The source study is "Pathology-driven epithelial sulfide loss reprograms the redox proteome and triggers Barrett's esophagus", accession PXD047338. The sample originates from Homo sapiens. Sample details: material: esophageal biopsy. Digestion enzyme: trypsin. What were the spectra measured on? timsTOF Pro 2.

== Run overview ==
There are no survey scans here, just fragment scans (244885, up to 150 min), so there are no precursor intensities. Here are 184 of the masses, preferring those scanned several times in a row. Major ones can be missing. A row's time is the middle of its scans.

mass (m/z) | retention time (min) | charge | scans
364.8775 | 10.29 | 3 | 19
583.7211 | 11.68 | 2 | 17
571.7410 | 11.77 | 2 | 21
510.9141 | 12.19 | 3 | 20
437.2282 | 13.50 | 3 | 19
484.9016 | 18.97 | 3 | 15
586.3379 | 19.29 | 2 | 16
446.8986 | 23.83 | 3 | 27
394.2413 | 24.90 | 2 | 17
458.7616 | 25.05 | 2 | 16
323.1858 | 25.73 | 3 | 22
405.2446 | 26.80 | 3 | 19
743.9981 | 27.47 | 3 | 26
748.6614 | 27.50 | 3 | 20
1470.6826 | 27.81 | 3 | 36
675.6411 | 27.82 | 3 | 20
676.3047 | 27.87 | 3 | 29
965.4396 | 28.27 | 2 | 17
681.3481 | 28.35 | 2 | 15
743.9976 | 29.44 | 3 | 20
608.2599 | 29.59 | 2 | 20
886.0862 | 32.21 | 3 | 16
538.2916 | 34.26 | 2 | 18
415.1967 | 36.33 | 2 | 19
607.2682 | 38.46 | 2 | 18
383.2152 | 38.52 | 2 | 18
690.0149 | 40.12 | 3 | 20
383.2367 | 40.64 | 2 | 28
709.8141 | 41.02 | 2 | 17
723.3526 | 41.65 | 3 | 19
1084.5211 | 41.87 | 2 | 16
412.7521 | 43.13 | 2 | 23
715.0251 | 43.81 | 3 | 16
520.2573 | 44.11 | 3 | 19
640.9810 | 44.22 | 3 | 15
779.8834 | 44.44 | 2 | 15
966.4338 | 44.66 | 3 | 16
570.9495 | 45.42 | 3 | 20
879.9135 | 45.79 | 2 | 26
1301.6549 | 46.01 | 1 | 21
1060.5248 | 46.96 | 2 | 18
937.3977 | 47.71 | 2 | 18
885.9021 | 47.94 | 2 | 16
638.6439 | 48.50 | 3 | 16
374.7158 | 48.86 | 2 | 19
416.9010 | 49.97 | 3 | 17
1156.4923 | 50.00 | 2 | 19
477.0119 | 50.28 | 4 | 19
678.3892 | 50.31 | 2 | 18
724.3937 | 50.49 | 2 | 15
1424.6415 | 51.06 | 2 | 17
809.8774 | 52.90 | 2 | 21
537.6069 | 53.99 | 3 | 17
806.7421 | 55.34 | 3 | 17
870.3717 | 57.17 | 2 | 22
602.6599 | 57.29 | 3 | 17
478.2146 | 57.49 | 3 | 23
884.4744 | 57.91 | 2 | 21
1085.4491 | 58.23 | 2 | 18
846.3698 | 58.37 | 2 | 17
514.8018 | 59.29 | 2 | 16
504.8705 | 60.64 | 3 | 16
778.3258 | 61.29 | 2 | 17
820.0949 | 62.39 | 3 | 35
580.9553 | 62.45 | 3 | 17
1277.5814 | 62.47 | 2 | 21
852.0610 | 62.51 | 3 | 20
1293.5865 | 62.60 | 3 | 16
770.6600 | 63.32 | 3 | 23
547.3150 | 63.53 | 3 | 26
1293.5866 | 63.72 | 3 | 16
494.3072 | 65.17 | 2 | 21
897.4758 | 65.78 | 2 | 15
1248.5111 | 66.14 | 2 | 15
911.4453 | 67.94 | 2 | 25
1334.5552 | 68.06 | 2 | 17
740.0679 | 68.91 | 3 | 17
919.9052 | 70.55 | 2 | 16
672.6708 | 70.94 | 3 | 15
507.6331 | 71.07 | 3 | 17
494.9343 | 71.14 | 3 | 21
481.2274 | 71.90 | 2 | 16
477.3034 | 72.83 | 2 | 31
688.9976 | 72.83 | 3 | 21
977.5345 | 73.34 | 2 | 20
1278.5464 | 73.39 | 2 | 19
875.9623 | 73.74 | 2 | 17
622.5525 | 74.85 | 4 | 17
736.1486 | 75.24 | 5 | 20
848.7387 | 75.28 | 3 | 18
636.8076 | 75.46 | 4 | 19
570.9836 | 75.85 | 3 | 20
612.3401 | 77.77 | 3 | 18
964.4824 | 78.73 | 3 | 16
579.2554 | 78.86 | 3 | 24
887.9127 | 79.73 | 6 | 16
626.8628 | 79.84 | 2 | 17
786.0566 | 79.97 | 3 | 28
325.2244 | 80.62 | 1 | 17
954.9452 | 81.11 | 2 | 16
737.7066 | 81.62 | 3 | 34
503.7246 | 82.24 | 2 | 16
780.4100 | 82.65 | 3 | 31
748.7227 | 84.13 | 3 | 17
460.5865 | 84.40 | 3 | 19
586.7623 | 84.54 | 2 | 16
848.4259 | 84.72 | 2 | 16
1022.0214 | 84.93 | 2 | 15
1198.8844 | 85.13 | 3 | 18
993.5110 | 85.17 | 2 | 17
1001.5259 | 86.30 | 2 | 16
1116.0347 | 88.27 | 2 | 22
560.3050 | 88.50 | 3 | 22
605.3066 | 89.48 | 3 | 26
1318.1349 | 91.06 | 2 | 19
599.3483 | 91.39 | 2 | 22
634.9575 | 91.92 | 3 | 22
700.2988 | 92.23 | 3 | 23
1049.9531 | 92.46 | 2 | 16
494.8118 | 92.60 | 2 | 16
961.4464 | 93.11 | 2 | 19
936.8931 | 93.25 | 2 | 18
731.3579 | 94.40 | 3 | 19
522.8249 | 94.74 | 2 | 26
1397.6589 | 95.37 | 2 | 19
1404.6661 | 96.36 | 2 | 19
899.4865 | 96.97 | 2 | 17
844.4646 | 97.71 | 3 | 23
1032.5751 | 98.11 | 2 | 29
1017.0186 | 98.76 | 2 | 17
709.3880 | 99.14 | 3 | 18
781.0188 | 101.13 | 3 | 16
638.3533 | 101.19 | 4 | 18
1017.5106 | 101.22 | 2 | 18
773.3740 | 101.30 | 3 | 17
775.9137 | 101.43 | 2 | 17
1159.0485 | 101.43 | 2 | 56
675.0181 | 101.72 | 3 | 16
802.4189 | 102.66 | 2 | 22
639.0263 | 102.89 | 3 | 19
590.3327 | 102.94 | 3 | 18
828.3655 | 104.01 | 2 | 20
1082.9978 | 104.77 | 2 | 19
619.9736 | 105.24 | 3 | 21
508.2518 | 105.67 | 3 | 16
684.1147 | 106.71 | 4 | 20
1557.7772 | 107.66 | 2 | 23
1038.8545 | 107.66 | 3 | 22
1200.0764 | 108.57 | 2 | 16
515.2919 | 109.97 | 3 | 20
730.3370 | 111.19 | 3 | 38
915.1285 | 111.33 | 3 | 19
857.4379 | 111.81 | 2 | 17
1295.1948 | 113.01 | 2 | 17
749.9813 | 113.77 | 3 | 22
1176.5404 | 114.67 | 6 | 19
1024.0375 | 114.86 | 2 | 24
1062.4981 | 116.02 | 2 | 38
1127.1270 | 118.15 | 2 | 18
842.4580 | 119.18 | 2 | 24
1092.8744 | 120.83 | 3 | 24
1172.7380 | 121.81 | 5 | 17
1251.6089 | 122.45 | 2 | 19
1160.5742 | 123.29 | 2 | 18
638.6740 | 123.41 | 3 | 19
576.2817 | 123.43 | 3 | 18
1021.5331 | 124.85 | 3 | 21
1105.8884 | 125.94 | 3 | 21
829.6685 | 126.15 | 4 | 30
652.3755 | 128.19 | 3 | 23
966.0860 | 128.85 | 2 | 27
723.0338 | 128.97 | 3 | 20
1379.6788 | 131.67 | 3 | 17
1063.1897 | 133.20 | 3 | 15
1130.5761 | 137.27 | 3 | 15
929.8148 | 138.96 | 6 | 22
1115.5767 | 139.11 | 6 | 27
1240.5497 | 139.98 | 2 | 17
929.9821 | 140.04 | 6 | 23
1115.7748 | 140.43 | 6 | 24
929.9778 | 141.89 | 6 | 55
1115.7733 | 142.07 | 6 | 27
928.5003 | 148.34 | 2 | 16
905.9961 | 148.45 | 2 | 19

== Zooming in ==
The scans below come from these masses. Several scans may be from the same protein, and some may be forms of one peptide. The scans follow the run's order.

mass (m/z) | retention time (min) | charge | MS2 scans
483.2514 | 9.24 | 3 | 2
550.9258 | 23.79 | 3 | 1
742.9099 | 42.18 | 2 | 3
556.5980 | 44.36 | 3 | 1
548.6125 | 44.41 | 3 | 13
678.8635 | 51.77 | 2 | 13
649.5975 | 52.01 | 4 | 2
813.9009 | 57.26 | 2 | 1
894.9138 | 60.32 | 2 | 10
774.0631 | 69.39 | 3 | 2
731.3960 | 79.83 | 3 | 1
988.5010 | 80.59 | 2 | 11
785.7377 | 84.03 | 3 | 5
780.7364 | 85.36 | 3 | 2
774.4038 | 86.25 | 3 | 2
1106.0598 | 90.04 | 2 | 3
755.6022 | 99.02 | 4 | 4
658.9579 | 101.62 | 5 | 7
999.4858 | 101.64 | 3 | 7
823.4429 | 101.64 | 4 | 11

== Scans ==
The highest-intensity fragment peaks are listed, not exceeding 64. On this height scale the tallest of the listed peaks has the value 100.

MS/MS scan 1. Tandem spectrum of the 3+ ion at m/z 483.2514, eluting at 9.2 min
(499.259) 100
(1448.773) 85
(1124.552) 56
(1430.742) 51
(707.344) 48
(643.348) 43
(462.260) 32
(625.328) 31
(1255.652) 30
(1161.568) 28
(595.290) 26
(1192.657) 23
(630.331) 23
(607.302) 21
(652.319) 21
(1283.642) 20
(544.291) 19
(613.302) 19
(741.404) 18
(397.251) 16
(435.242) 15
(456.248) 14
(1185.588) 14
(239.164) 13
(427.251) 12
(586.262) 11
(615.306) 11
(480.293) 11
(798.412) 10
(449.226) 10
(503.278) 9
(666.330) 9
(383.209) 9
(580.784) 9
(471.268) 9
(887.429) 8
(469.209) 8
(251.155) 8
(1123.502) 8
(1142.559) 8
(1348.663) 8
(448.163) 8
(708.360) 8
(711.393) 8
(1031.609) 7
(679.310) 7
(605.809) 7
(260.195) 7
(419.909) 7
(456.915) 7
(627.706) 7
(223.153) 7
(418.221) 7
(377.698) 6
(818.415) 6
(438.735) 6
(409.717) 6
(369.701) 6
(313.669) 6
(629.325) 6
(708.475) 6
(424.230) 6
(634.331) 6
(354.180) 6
Leading candidate: VRAGDNKYM[+15.9949]HLK (firm, 99%)
Peak identities:
260.195 → y2
397.251 → y3
544.291 → y4
707.344 → y5
354.180 → y5 2+
418.221 → y6 2+
1348.663 → y11
499.259 → b5
613.302 → b6
741.404 → b7
480.293 → y4-CH4SO
643.348 → y5-CH4SO
818.415 → y6-NH3
409.717 → y6-NH3 2+
666.330 → y11-NH3 2+
595.290 → b6-H2O
887.429 → b8-NH3
1124.552 → b10-CH4SO
586.262 → b10-NH3 2+
1283.642 → b11-H2O
448.163 → int(YM[+15.9949]H)

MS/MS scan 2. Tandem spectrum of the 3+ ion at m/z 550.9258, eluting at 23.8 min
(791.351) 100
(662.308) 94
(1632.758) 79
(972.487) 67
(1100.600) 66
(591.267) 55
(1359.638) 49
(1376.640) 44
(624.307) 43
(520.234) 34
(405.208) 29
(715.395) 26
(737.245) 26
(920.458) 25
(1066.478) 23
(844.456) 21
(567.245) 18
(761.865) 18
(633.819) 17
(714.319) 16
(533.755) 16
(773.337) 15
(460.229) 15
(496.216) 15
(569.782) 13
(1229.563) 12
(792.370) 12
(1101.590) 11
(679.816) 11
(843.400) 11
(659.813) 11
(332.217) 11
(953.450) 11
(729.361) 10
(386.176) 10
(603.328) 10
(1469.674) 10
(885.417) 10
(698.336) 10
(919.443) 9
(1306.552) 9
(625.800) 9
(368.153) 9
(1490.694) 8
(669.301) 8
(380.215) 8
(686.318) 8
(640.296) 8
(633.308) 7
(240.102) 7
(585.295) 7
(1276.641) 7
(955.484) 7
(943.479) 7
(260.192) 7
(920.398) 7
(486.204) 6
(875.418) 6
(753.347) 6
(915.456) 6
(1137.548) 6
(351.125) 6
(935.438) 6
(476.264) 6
Leading candidate: QEQQAFKEAADTER (firm, 99%)
Peak identities:
405.208 → y3
520.234 → y4
591.267 → y5
662.308 → y6
791.351 → y7
919.443 → y8
460.229 → y8 2+
533.755 → y9 2+
1137.548 → y10
633.308 → y11 2+
761.865 → y13 2+
773.337 → y7-H2O
624.307 → y11-H2O 2+
1376.640 → y12-NH3
753.347 → y13-NH3 2+
368.153 → b3-H2O
496.216 → b4-H2O
567.245 → b5-H2O
714.319 → b6-H2O
843.400 → b7-NH3

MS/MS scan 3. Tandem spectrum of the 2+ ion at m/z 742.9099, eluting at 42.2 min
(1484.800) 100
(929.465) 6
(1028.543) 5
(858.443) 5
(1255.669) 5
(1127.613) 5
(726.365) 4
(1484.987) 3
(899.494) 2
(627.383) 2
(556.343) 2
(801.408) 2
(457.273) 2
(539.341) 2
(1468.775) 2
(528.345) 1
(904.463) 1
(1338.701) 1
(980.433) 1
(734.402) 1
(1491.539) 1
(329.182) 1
Leading candidate: KTQVVAGTNYYIK (firm, 99%)
Peak identities:
801.408 → y6
858.443 → y7
929.465 → y8
1028.543 → y9
1127.613 → y10
1255.669 → y11
457.273 → b4
556.343 → b5
627.383 → b6
899.494 → b9
1338.701 → b12
734.402 → parent-NH3 2+
1484.800 → parent
329.182 → int(TQV)

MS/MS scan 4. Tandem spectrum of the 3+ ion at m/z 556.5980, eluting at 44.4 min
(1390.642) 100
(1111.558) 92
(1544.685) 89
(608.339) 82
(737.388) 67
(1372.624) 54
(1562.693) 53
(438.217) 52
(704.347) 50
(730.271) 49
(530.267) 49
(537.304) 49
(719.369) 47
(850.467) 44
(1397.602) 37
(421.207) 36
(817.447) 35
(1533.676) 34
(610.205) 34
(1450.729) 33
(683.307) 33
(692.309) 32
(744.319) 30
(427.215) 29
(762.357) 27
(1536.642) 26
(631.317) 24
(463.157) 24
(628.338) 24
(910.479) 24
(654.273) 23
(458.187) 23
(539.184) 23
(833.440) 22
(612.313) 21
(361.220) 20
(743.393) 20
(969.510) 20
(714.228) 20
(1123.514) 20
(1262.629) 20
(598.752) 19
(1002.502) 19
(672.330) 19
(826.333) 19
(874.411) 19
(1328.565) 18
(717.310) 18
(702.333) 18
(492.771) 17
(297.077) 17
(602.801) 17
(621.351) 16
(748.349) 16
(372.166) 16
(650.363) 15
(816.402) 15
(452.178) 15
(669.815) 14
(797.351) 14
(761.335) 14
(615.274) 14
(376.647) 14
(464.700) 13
Leading candidate: TNETYGKLEAVQYK with an aluminium ion in place of three protons (+23.958 Da); the site is not settled (tentative, 40%)
Peak identities:
537.304 → y4
608.339 → y5
761.335 → y6
874.411 → y7
1002.502 → y8
530.267 → y9 2+
421.207 → y3-NH3
744.319 → y6-NH3
372.166 → y6-H2O 2+
602.801 → y10-H2O 2+

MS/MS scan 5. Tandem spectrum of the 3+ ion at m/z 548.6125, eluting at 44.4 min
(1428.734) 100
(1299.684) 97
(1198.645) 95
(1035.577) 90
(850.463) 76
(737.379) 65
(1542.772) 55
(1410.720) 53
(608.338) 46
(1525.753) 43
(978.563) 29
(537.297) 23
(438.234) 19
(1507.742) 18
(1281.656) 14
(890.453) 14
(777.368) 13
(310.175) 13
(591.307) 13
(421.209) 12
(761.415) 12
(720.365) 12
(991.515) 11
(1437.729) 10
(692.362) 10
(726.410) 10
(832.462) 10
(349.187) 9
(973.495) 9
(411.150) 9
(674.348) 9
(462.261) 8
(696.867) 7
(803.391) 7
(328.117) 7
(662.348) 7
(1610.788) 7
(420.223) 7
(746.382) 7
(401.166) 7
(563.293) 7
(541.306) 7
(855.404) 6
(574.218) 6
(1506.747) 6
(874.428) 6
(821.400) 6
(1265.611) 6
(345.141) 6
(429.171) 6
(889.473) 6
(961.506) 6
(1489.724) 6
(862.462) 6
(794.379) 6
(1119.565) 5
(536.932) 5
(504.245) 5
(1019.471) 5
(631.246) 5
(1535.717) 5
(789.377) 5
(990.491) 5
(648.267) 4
Leading candidate: TNETYGKLEAVQYK (firm, 99%)
Peak identities:
310.175 → y2
438.234 → y3
537.297 → y4
608.338 → y5
737.379 → y6
850.463 → y7
978.563 → y8
1035.577 → y9
1198.645 → y10
1299.684 → y11
1428.734 → y12
1542.772 → y13
345.141 → b3
420.223 → y3-H2O
421.209 → y3-NH3
591.307 → y5-NH3
832.462 → y7-H2O
1410.720 → y12-H2O
1525.753 → y13-NH3
328.117 → b3-NH3
648.267 → b6-H2O
1019.471 → b9-NH3
349.187 → int(YGK)

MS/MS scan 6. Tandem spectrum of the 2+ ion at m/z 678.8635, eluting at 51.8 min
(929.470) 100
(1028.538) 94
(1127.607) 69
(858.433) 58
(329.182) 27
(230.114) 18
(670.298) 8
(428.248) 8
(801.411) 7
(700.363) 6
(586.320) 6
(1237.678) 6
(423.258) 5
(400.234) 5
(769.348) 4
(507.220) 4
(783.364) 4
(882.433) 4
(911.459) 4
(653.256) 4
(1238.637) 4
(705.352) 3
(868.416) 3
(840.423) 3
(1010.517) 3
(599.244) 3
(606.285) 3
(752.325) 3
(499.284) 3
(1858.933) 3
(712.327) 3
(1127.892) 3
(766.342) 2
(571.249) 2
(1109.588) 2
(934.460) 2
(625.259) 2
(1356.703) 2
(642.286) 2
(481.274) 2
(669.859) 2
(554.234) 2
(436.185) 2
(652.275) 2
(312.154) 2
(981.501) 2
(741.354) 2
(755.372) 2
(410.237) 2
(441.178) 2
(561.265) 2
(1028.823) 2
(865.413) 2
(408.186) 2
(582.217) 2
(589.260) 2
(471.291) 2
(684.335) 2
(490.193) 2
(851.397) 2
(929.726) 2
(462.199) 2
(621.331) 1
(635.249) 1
Compared with scan 3, the neutral mass is about 128.09 Da lighter. The peaks in common include scan 3's y6, y7, y8, y9 and y10. Moved by the same mass: that scan's b4 to 329.182 (b3 here), b5 to 428.248 (b4 here), b6 to 499.284 (b5 here).
Leading candidate: TQVVAGTNYYIK (firm, 99%)
Peak identities:
423.258 → y3
586.320 → y4
700.363 → y5
801.411 → y6
858.433 → y7
929.470 → y8
1028.538 → y9
1127.607 → y10
230.114 → b2
329.182 → b3
428.248 → b4
499.284 → b5
934.460 → b9
840.423 → y7-H2O
911.459 → y8-H2O
1010.517 → y9-H2O
1109.588 → y10-H2O
1238.637 → y11-NH3
312.154 → b3-NH3
410.237 → b4-H2O
481.274 → b5-H2O
471.291 → a5
669.859 → parent-H2O 2+
1356.703 → parent
441.178 → int(NYY)

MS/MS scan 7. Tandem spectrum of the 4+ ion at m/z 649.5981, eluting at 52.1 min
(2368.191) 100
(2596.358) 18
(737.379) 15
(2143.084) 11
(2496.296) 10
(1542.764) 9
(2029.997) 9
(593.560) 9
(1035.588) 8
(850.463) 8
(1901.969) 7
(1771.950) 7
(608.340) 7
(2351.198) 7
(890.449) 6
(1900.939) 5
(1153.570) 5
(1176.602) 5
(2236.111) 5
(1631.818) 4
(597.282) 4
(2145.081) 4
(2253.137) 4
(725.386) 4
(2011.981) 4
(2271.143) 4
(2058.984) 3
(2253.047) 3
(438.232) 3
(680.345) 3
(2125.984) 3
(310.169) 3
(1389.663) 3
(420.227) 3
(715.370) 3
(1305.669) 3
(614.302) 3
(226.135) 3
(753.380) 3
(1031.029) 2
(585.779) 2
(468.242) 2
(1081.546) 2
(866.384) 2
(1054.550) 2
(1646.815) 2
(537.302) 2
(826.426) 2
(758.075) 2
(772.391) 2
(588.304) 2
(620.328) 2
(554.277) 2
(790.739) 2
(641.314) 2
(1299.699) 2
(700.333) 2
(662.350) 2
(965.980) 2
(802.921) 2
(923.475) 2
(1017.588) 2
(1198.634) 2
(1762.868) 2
Compared with scan 5, the neutral mass is about 951.55 Da heavier. The peaks in common include scan 5's y4, y5, y6, y7, y9, y10, y11 and y13.
Leading candidate: VKPQLEEKTNETYGKLEAVQYK (firm, 99%)
Peak identities:
438.232 → y3
537.302 → y4
608.340 → y5
737.379 → y6
850.463 → y7
1035.588 → y9
1198.634 → y10
1299.699 → y11
1542.764 → y13
1771.950 → y15
1900.939 → y16
2029.997 → y17
2143.084 → y18
2271.143 → y19
2368.191 → y20
2496.296 → y21
620.328 → b16 3+
1017.588 → y9-H2O
2011.981 → y17-H2O
2253.137 → y19-H2O
2351.198 → y20-NH3
772.391 → b13-NH3 2+
468.242 → int(PQLE)
597.282 → int(PQLEE)

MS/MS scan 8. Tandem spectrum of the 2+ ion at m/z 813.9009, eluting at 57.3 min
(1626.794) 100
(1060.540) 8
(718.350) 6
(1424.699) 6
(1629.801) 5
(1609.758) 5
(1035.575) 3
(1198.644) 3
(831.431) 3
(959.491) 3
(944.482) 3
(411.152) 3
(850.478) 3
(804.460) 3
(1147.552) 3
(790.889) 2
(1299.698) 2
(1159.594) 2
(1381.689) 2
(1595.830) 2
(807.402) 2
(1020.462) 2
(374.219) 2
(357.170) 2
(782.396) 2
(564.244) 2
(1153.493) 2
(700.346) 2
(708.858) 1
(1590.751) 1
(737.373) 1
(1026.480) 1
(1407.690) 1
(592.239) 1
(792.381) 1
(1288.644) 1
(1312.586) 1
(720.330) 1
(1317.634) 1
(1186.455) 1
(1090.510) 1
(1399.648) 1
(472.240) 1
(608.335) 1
Leading candidate: TN[-17.0265]ETYGKLEAVQYK (tentative, 40%)
Peak identities:
608.335 → y5
737.373 → y6
850.478 → y7
1035.575 → y9
1198.644 → y10
1299.698 → y11
1090.510 → b10
1317.634 → b12
411.152 → b4-H2O
1626.794 → parent

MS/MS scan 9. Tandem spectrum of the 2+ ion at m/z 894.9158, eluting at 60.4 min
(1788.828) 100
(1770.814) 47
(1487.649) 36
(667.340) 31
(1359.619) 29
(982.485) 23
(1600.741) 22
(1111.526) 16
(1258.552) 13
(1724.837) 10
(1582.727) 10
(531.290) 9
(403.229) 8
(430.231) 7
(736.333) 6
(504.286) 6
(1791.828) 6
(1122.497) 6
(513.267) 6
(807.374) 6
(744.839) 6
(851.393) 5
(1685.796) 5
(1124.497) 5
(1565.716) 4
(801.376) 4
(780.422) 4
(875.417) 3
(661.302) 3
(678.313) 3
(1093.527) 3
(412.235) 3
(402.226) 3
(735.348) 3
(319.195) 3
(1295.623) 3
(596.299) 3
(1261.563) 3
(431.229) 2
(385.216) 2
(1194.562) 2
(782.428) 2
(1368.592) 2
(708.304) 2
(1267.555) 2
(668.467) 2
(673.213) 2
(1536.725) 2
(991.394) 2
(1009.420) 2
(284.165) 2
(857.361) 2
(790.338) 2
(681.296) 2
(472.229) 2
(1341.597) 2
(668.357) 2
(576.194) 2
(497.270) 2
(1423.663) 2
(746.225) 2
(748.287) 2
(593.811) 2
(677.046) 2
Leading candidate: STLQTM[+15.9949]ESDIYTEVR (firm, 99%)
Peak identities:
403.229 → y3
504.286 → y4
667.340 → y5
780.422 → y6
982.485 → y8
1111.526 → y9
1258.552 → y10
1359.619 → y11
1487.649 → y12
1600.741 → y13
851.393 → y14 2+
430.231 → b4
678.313 → b6
1009.420 → b9
1122.497 → b10
385.216 → y3-H2O
1093.527 → y9-H2O
1194.562 → y10-CH4SO
1341.597 → y11-H2O
1423.663 → y12-CH4SO
1582.727 → y13-H2O
284.165 → b3-H2O
513.267 → b5-H2O
790.338 → b7-NH3
991.394 → b9-H2O
1267.555 → b11-H2O
1368.592 → b12-H2O
1788.828 → parent

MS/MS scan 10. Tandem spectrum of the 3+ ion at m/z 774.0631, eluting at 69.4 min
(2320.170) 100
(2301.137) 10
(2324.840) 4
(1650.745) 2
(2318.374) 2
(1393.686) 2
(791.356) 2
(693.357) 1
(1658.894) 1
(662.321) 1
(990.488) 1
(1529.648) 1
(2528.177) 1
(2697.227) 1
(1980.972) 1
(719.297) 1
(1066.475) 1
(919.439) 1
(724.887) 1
Relative to scan 2, the neutral mass is about 669.41 Da heavier. The peaks in common include scan 2's y6, y7 and y8.
Leading candidate: ELVSLKQEQQAFKEAADTER (good, 90%)
Peak identities:
662.321 → y6
791.356 → y7
919.439 → y8
1393.686 → y12
1650.745 → y14
693.357 → y18 3+
1658.894 → b14

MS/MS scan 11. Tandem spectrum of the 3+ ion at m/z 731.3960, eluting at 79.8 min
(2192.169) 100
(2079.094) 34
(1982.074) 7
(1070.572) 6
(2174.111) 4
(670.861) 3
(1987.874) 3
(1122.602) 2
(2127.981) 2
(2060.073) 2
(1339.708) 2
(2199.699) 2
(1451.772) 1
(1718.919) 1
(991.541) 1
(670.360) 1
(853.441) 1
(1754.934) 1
Leading candidate: IPGGLSEAKPATPEIQEIVDK (good, 90%)
Peak identities:
1070.572 → y9
1339.708 → y12
670.360 → y12 2+
1754.934 → y16
1982.074 → y19
991.541 → y19 2+
2079.094 → y20
1122.602 → b12
1718.919 → b17

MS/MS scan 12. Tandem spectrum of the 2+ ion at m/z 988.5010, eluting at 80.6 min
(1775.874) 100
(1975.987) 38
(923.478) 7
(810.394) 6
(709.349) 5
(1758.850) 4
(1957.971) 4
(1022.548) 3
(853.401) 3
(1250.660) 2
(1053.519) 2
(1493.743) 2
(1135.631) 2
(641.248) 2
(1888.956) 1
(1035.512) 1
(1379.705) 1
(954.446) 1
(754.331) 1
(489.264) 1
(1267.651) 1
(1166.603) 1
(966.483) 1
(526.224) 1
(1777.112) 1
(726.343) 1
Leading candidate: SLPGQNEDLVLTGYQVDK (firm, 99%)
Peak identities:
489.264 → y4
709.349 → y6
810.394 → y7
923.478 → y8
1022.548 → y9
1135.631 → y10
1250.660 → y11
1379.705 → y12
1493.743 → y13
1775.874 → y16
1888.956 → y17
726.343 → b7
954.446 → b9
1053.519 → b10
1166.603 → b11
1267.651 → b12
1758.850 → y16-NH3
1035.512 → b10-H2O
1975.987 → parent
526.224 → int(PGQNE)
641.248 → int(PGQNED)

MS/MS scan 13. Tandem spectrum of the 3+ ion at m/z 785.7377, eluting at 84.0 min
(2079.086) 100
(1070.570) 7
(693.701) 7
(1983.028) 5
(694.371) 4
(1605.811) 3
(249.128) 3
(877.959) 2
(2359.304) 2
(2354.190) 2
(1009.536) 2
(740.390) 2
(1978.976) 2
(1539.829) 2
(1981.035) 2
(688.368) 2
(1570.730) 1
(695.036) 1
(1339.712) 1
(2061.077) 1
Leading candidate: M[+15.9949]IP[+15.9949]GGLSEAKPATPEIQEIVDK (speculative, 35%)
Peak identities:
1070.570 → y9
1339.712 → y12
877.959 → y16 2+

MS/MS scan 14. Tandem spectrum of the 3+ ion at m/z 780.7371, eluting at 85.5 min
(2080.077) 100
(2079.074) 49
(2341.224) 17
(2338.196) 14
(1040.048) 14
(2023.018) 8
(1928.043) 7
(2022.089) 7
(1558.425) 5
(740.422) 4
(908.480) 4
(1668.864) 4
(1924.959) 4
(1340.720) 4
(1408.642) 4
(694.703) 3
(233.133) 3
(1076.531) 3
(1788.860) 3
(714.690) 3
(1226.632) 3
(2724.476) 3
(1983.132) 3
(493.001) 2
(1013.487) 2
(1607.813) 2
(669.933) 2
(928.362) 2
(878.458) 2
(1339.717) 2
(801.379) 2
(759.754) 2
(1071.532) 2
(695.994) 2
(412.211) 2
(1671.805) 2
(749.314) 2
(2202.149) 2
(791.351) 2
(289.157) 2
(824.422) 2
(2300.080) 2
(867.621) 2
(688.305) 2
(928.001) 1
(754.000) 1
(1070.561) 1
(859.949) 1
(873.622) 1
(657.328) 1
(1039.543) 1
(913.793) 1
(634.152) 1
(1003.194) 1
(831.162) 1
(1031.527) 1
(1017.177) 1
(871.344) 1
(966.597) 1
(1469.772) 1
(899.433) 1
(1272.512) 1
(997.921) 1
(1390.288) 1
Leading candidate: no confident match

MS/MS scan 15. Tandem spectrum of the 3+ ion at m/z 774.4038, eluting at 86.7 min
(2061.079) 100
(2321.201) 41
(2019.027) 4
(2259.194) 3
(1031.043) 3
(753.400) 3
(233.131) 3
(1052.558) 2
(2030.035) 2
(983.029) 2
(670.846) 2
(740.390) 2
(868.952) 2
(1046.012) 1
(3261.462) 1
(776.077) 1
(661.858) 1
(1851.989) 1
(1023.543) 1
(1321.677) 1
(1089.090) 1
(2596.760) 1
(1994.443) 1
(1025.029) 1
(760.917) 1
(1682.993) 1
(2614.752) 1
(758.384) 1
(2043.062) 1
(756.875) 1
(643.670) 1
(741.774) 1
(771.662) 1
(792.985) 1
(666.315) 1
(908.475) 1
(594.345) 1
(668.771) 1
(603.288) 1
Leading candidate: M[+15.9949]IPGGLSEAKPATPEIQEIVD[-18.0106]K (speculative, 15%) or M[+15.9949]IPGGLSEAKPATPE[-18.0106]IQEIVDK (speculative, 10%) or M[+15.9949]IPGGLSEAKPATPEIQE[-18.0106]IVDK (speculative, 10%)
Same sequence; the site is what is uncertain.
Peak identities (best match):
1052.558 → y9
760.917 → y14 2+
2061.079 → y20
1031.043 → y20 2+
868.952 → b17 2+
2043.062 → y20-H2O
233.131 → a2
2321.201 → parent

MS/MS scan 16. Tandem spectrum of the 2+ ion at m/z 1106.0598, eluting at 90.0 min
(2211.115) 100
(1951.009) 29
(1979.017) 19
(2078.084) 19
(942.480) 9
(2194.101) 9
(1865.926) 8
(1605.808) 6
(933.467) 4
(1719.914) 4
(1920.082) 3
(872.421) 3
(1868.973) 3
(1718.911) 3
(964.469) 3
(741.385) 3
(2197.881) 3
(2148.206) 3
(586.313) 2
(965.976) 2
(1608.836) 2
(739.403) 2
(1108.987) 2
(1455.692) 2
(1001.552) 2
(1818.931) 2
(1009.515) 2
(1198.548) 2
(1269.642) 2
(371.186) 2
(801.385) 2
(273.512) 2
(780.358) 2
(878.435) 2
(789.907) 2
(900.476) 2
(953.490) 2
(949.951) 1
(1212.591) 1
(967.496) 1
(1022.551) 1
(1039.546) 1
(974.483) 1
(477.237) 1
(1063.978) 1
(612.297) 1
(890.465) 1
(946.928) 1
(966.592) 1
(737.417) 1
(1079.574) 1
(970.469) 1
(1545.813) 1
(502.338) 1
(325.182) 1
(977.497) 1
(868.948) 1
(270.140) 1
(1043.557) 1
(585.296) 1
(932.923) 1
Leading candidate: M[+15.9949]IPGGLSEAKPATPEIQEIVD (good, 95%)
Peak identities:
942.480 → y8
1951.009 → y19
585.296 → b6
801.385 → b8
872.421 → b9
1269.642 → b13
1608.836 → b16
868.948 → b17 2+
1865.926 → b18
933.467 → b18 2+
1979.017 → b19
2078.084 → b20
1039.546 → b20 2+
890.465 → y17-NH3 2+
967.496 → y19-NH3 2+
1079.574 → b11-H2O
2211.115 → parent

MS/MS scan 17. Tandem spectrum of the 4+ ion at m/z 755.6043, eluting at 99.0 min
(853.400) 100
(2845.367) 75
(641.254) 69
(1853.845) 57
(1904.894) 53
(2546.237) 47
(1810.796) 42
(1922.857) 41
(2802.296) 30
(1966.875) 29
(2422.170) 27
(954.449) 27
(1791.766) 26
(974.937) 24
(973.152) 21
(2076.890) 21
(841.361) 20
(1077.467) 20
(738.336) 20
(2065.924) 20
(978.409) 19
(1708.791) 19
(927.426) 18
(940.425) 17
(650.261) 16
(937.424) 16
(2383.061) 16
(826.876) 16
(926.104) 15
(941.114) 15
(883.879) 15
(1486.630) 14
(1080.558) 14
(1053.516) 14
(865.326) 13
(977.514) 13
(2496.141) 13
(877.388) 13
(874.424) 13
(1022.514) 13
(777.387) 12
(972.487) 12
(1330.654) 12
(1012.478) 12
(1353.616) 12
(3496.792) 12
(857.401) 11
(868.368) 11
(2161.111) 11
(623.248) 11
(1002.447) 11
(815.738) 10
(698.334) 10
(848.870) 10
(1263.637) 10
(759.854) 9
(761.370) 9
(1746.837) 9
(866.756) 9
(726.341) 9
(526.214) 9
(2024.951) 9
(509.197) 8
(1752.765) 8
Leading candidate: SLPGQNEDLVLTGYQVDKNKDDELTGF with an aluminium ion in place of three protons (+23.958 Da) (unlocalised) (tentative, 40%)
Peak identities:
1752.765 → y15
927.426 → y16 2+
1966.875 → y17
940.425 → y25 3+
726.341 → b7
841.361 → b8
954.449 → b9
1053.516 → b10
1853.845 → b17
868.368 → y15-NH3 2+
974.937 → y17-H2O 2+
2802.296 → y25-NH3
937.424 → b9-NH3
641.254 → int(PGQNED)

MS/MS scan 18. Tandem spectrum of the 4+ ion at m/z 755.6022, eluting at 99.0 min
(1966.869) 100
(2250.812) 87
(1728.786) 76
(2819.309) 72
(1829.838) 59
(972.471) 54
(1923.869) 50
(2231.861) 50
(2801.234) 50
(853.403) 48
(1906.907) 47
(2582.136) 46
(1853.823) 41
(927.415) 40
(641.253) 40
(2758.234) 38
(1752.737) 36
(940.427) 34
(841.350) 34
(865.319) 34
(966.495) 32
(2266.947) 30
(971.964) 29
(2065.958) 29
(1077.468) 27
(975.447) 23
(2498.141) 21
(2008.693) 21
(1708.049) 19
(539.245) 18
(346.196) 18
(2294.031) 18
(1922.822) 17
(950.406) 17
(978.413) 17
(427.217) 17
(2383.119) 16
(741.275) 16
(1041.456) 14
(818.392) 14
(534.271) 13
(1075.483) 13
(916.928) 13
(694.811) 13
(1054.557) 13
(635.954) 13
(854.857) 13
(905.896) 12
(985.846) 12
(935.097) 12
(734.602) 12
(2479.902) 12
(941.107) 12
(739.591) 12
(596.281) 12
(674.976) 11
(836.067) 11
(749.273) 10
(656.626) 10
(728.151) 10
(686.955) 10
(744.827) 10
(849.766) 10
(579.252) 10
Leading candidate: SLPGQNEDLVLTGYQVDKNKDDELTGF, carrying an aluminium ion in place of three protons (+23.958 Da) at an undetermined site (tentative, 40%)
Peak identities:
1728.786 → y15
1829.838 → y16
971.964 → y17 2+
2294.031 → y20
940.427 → y25 3+
865.319 → b8
1077.468 → b10
1853.823 → b17
2801.234 → y25-H2O
972.471 → y17 2+ iso1

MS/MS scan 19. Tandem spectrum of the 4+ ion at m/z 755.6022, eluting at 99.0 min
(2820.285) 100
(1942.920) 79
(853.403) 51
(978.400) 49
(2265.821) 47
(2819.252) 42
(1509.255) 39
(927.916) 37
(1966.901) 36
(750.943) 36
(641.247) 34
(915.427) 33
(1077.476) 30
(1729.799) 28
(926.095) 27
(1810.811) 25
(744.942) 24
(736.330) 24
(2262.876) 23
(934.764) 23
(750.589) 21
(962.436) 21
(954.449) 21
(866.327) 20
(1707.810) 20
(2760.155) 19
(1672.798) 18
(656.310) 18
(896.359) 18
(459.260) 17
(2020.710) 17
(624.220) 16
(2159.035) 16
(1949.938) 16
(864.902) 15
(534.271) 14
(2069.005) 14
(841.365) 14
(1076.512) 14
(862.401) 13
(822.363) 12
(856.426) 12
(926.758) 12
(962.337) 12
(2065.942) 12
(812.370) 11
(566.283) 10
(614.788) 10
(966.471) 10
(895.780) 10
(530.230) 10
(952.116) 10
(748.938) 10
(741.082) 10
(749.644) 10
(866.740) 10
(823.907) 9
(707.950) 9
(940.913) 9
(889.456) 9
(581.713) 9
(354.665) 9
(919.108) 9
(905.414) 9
Leading candidate: unknown

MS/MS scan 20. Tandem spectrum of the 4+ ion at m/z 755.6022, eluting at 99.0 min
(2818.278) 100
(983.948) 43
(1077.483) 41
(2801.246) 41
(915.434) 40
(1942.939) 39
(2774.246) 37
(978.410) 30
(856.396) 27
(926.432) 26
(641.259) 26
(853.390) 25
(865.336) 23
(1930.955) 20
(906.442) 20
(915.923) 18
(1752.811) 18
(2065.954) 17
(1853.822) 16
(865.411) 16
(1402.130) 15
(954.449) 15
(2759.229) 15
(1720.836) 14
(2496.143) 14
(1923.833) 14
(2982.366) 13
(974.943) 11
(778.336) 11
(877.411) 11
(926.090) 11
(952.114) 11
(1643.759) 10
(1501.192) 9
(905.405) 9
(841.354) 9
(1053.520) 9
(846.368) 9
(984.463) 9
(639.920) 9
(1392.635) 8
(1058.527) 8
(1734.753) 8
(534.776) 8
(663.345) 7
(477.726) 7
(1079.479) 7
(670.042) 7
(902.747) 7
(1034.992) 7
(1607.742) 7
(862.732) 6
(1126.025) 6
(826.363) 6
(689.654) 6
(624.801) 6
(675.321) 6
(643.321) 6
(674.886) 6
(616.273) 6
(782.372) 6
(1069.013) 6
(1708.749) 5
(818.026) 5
Leading candidate: SLPGQNEDLVLTGYQVDKNKDDELTGF with an aluminium ion in place of three protons (+23.958 Da); the site is not settled (tentative, 40%)
Peak identities:
1853.822 → y16
983.948 → y17 2+
2065.954 → y18
841.354 → b8
954.449 → b9
1053.520 → b10
952.114 → b26 3+
1734.753 → y15-H2O
974.943 → y17-H2O 2+
2801.246 → y25-H2O

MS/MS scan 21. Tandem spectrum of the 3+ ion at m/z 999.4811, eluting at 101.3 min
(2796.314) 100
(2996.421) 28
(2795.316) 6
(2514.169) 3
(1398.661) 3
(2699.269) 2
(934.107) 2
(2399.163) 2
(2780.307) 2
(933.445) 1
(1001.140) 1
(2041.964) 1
Leading candidate: SLPGQN[+0.9840]EDLVLTGYQVDKNKDDELTGF (speculative, 30%) or SLPGQNEDLVLTGYQVDKN[+0.9840]KDDELTGF (speculative, 15%) or SLPGQ[+0.9840]NEDLVLTGYQVDKNKDDELTGF (speculative, 5%)
Same sequence; the site is what is uncertain.
Peak identities (best match):
2399.163 → y21
2514.169 → y22
2699.269 → y24
2796.314 → y25
1398.661 → y25 2+
2996.421 → parent

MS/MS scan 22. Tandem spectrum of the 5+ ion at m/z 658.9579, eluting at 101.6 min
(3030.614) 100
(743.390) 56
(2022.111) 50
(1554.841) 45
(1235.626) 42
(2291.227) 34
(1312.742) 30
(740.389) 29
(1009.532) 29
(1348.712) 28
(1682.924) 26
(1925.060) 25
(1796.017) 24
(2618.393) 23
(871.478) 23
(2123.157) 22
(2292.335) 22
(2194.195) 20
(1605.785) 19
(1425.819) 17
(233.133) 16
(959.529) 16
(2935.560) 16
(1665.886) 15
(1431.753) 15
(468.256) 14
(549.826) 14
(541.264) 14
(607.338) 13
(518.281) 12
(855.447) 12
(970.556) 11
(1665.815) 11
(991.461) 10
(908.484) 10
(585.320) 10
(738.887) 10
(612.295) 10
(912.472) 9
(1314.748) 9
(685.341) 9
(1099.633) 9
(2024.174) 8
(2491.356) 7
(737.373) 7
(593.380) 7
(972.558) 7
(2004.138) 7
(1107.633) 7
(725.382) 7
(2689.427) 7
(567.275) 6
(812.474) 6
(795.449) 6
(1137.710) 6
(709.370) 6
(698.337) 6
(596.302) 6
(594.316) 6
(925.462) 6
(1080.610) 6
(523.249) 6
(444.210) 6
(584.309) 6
Leading candidate: M[+15.9949]IPGGLSEAKPATPEIQEIVDKVKPQLEEK (firm, 99%)
Peak identities:
518.281 → y4
743.390 → y6
871.478 → y7
970.556 → y8
549.826 → y9 2+
607.338 → y10 2+
1312.742 → y11
1425.819 → y12
1682.924 → y14
1796.017 → y15
1925.060 → y16
2022.111 → y17
2123.157 → y18
2194.195 → y19
2291.227 → y20
959.529 → y26 3+
3030.614 → y28
725.382 → y6-H2O
1665.886 → y14-NH3
2689.427 → y24-NH3
1348.712 → b14-H2O
233.133 → a2

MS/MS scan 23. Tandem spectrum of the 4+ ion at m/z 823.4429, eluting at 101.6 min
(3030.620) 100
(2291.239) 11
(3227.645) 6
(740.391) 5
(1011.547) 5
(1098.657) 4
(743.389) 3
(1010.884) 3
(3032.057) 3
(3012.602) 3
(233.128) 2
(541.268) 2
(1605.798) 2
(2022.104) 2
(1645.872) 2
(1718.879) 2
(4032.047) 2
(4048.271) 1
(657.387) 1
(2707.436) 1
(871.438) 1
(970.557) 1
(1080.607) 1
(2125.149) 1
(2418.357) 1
Same neutral mass as scan 22, in a different charge state and at about the same time. Shared peaks include scan 22's y6, y8, y17, y20 and y28.
Leading candidate: M[+15.9949]IPGGLSEAKPATPEIQEIVDKVKPQLEEK (tentative, 60%)
Peak identities:
743.389 → y6
970.557 → y8
1098.657 → y9
2022.104 → y17
1011.547 → y17 2+
2291.239 → y20
3030.620 → y28
1010.884 → y28 3+
3012.602 → y28-H2O
1718.879 → b17-H2O
233.128 → a2
1645.872 → parent 2+

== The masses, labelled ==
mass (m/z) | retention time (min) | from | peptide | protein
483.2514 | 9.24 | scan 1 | VRAGDNKYM[+15.9949]HLK | CSTA
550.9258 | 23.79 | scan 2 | QEQQAFKEAADTER | CKAP4
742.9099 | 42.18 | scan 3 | KTQVVAGTNYYIK | CSTA
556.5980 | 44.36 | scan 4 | TNETYGKLEAVQYK with an aluminium ion in place of three protons (+23.958 Da) (unlocalised) (only a guess) | CSTA, if the peptide is right
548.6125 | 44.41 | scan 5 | TNETYGKLEAVQYK | CSTA
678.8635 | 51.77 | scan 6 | TQVVAGTNYYIK | CSTA
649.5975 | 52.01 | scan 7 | VKPQLEEKTNETYGKLEAVQYK | CSTA
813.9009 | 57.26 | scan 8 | TN[-17.0265]ETYGKLEAVQYK (only a guess) | CSTA, if the peptide is right
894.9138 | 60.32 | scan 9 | STLQTM[+15.9949]ESDIYTEVR | CKAP4
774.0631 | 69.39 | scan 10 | ELVSLKQEQQAFKEAADTER | CKAP4
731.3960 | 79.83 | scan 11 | IPGGLSEAKPATPEIQEIVDK | CSTA
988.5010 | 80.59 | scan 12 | SLPGQNEDLVLTGYQVDK | CSTA
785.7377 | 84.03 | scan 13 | M[+15.9949]IP[+15.9949]GGLSEAKPATPEIQEIVDK (only a guess) | CSTA, if the peptide is right
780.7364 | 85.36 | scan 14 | not assigned | -
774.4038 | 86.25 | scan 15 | M[+15.9949]IPGGLSEAKPATPEIQEIVD[-18.0106]K (only a guess) | CSTA, if the peptide is right
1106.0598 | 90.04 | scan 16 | M[+15.9949]IPGGLSEAKPATPEIQEIVD | CSTA
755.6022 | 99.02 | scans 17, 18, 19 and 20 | SLPGQNEDLVLTGYQVDKNKDDELTGF plus an aluminium ion in place of three protons (+23.958 Da), site not determined (only a guess) | CSTA, if the peptide is right
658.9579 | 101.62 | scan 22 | M[+15.9949]IPGGLSEAKPATPEIQEIVDKVKPQLEEK | CSTA
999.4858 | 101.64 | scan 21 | SLPGQN[+0.9840]EDLVLTGYQVDKNKDDELTGF (only a guess) | CSTA, if the peptide is right
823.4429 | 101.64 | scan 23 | M[+15.9949]IPGGLSEAKPATPEIQEIVDKVKPQLEEK (uncertain) | CSTA, if the peptide is right

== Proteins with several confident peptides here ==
- Scans 1, 3, 5, 6, 7, 11, 12, 16 and 22: 9 peptides of Cystatin-A (CSTA, P01040). These scans cover residues 1-68 and 72-89 of its 98 residues. Scans 4, 8, 13, 15, 17, 18, 20, 21 and 23 may belong here too.
- Scans 2, 9 and 10: 3 peptides of Cytoskeleton-associated protein 4 (CKAP4, Q07065). These scans cover residues 312-346 of its 602 residues.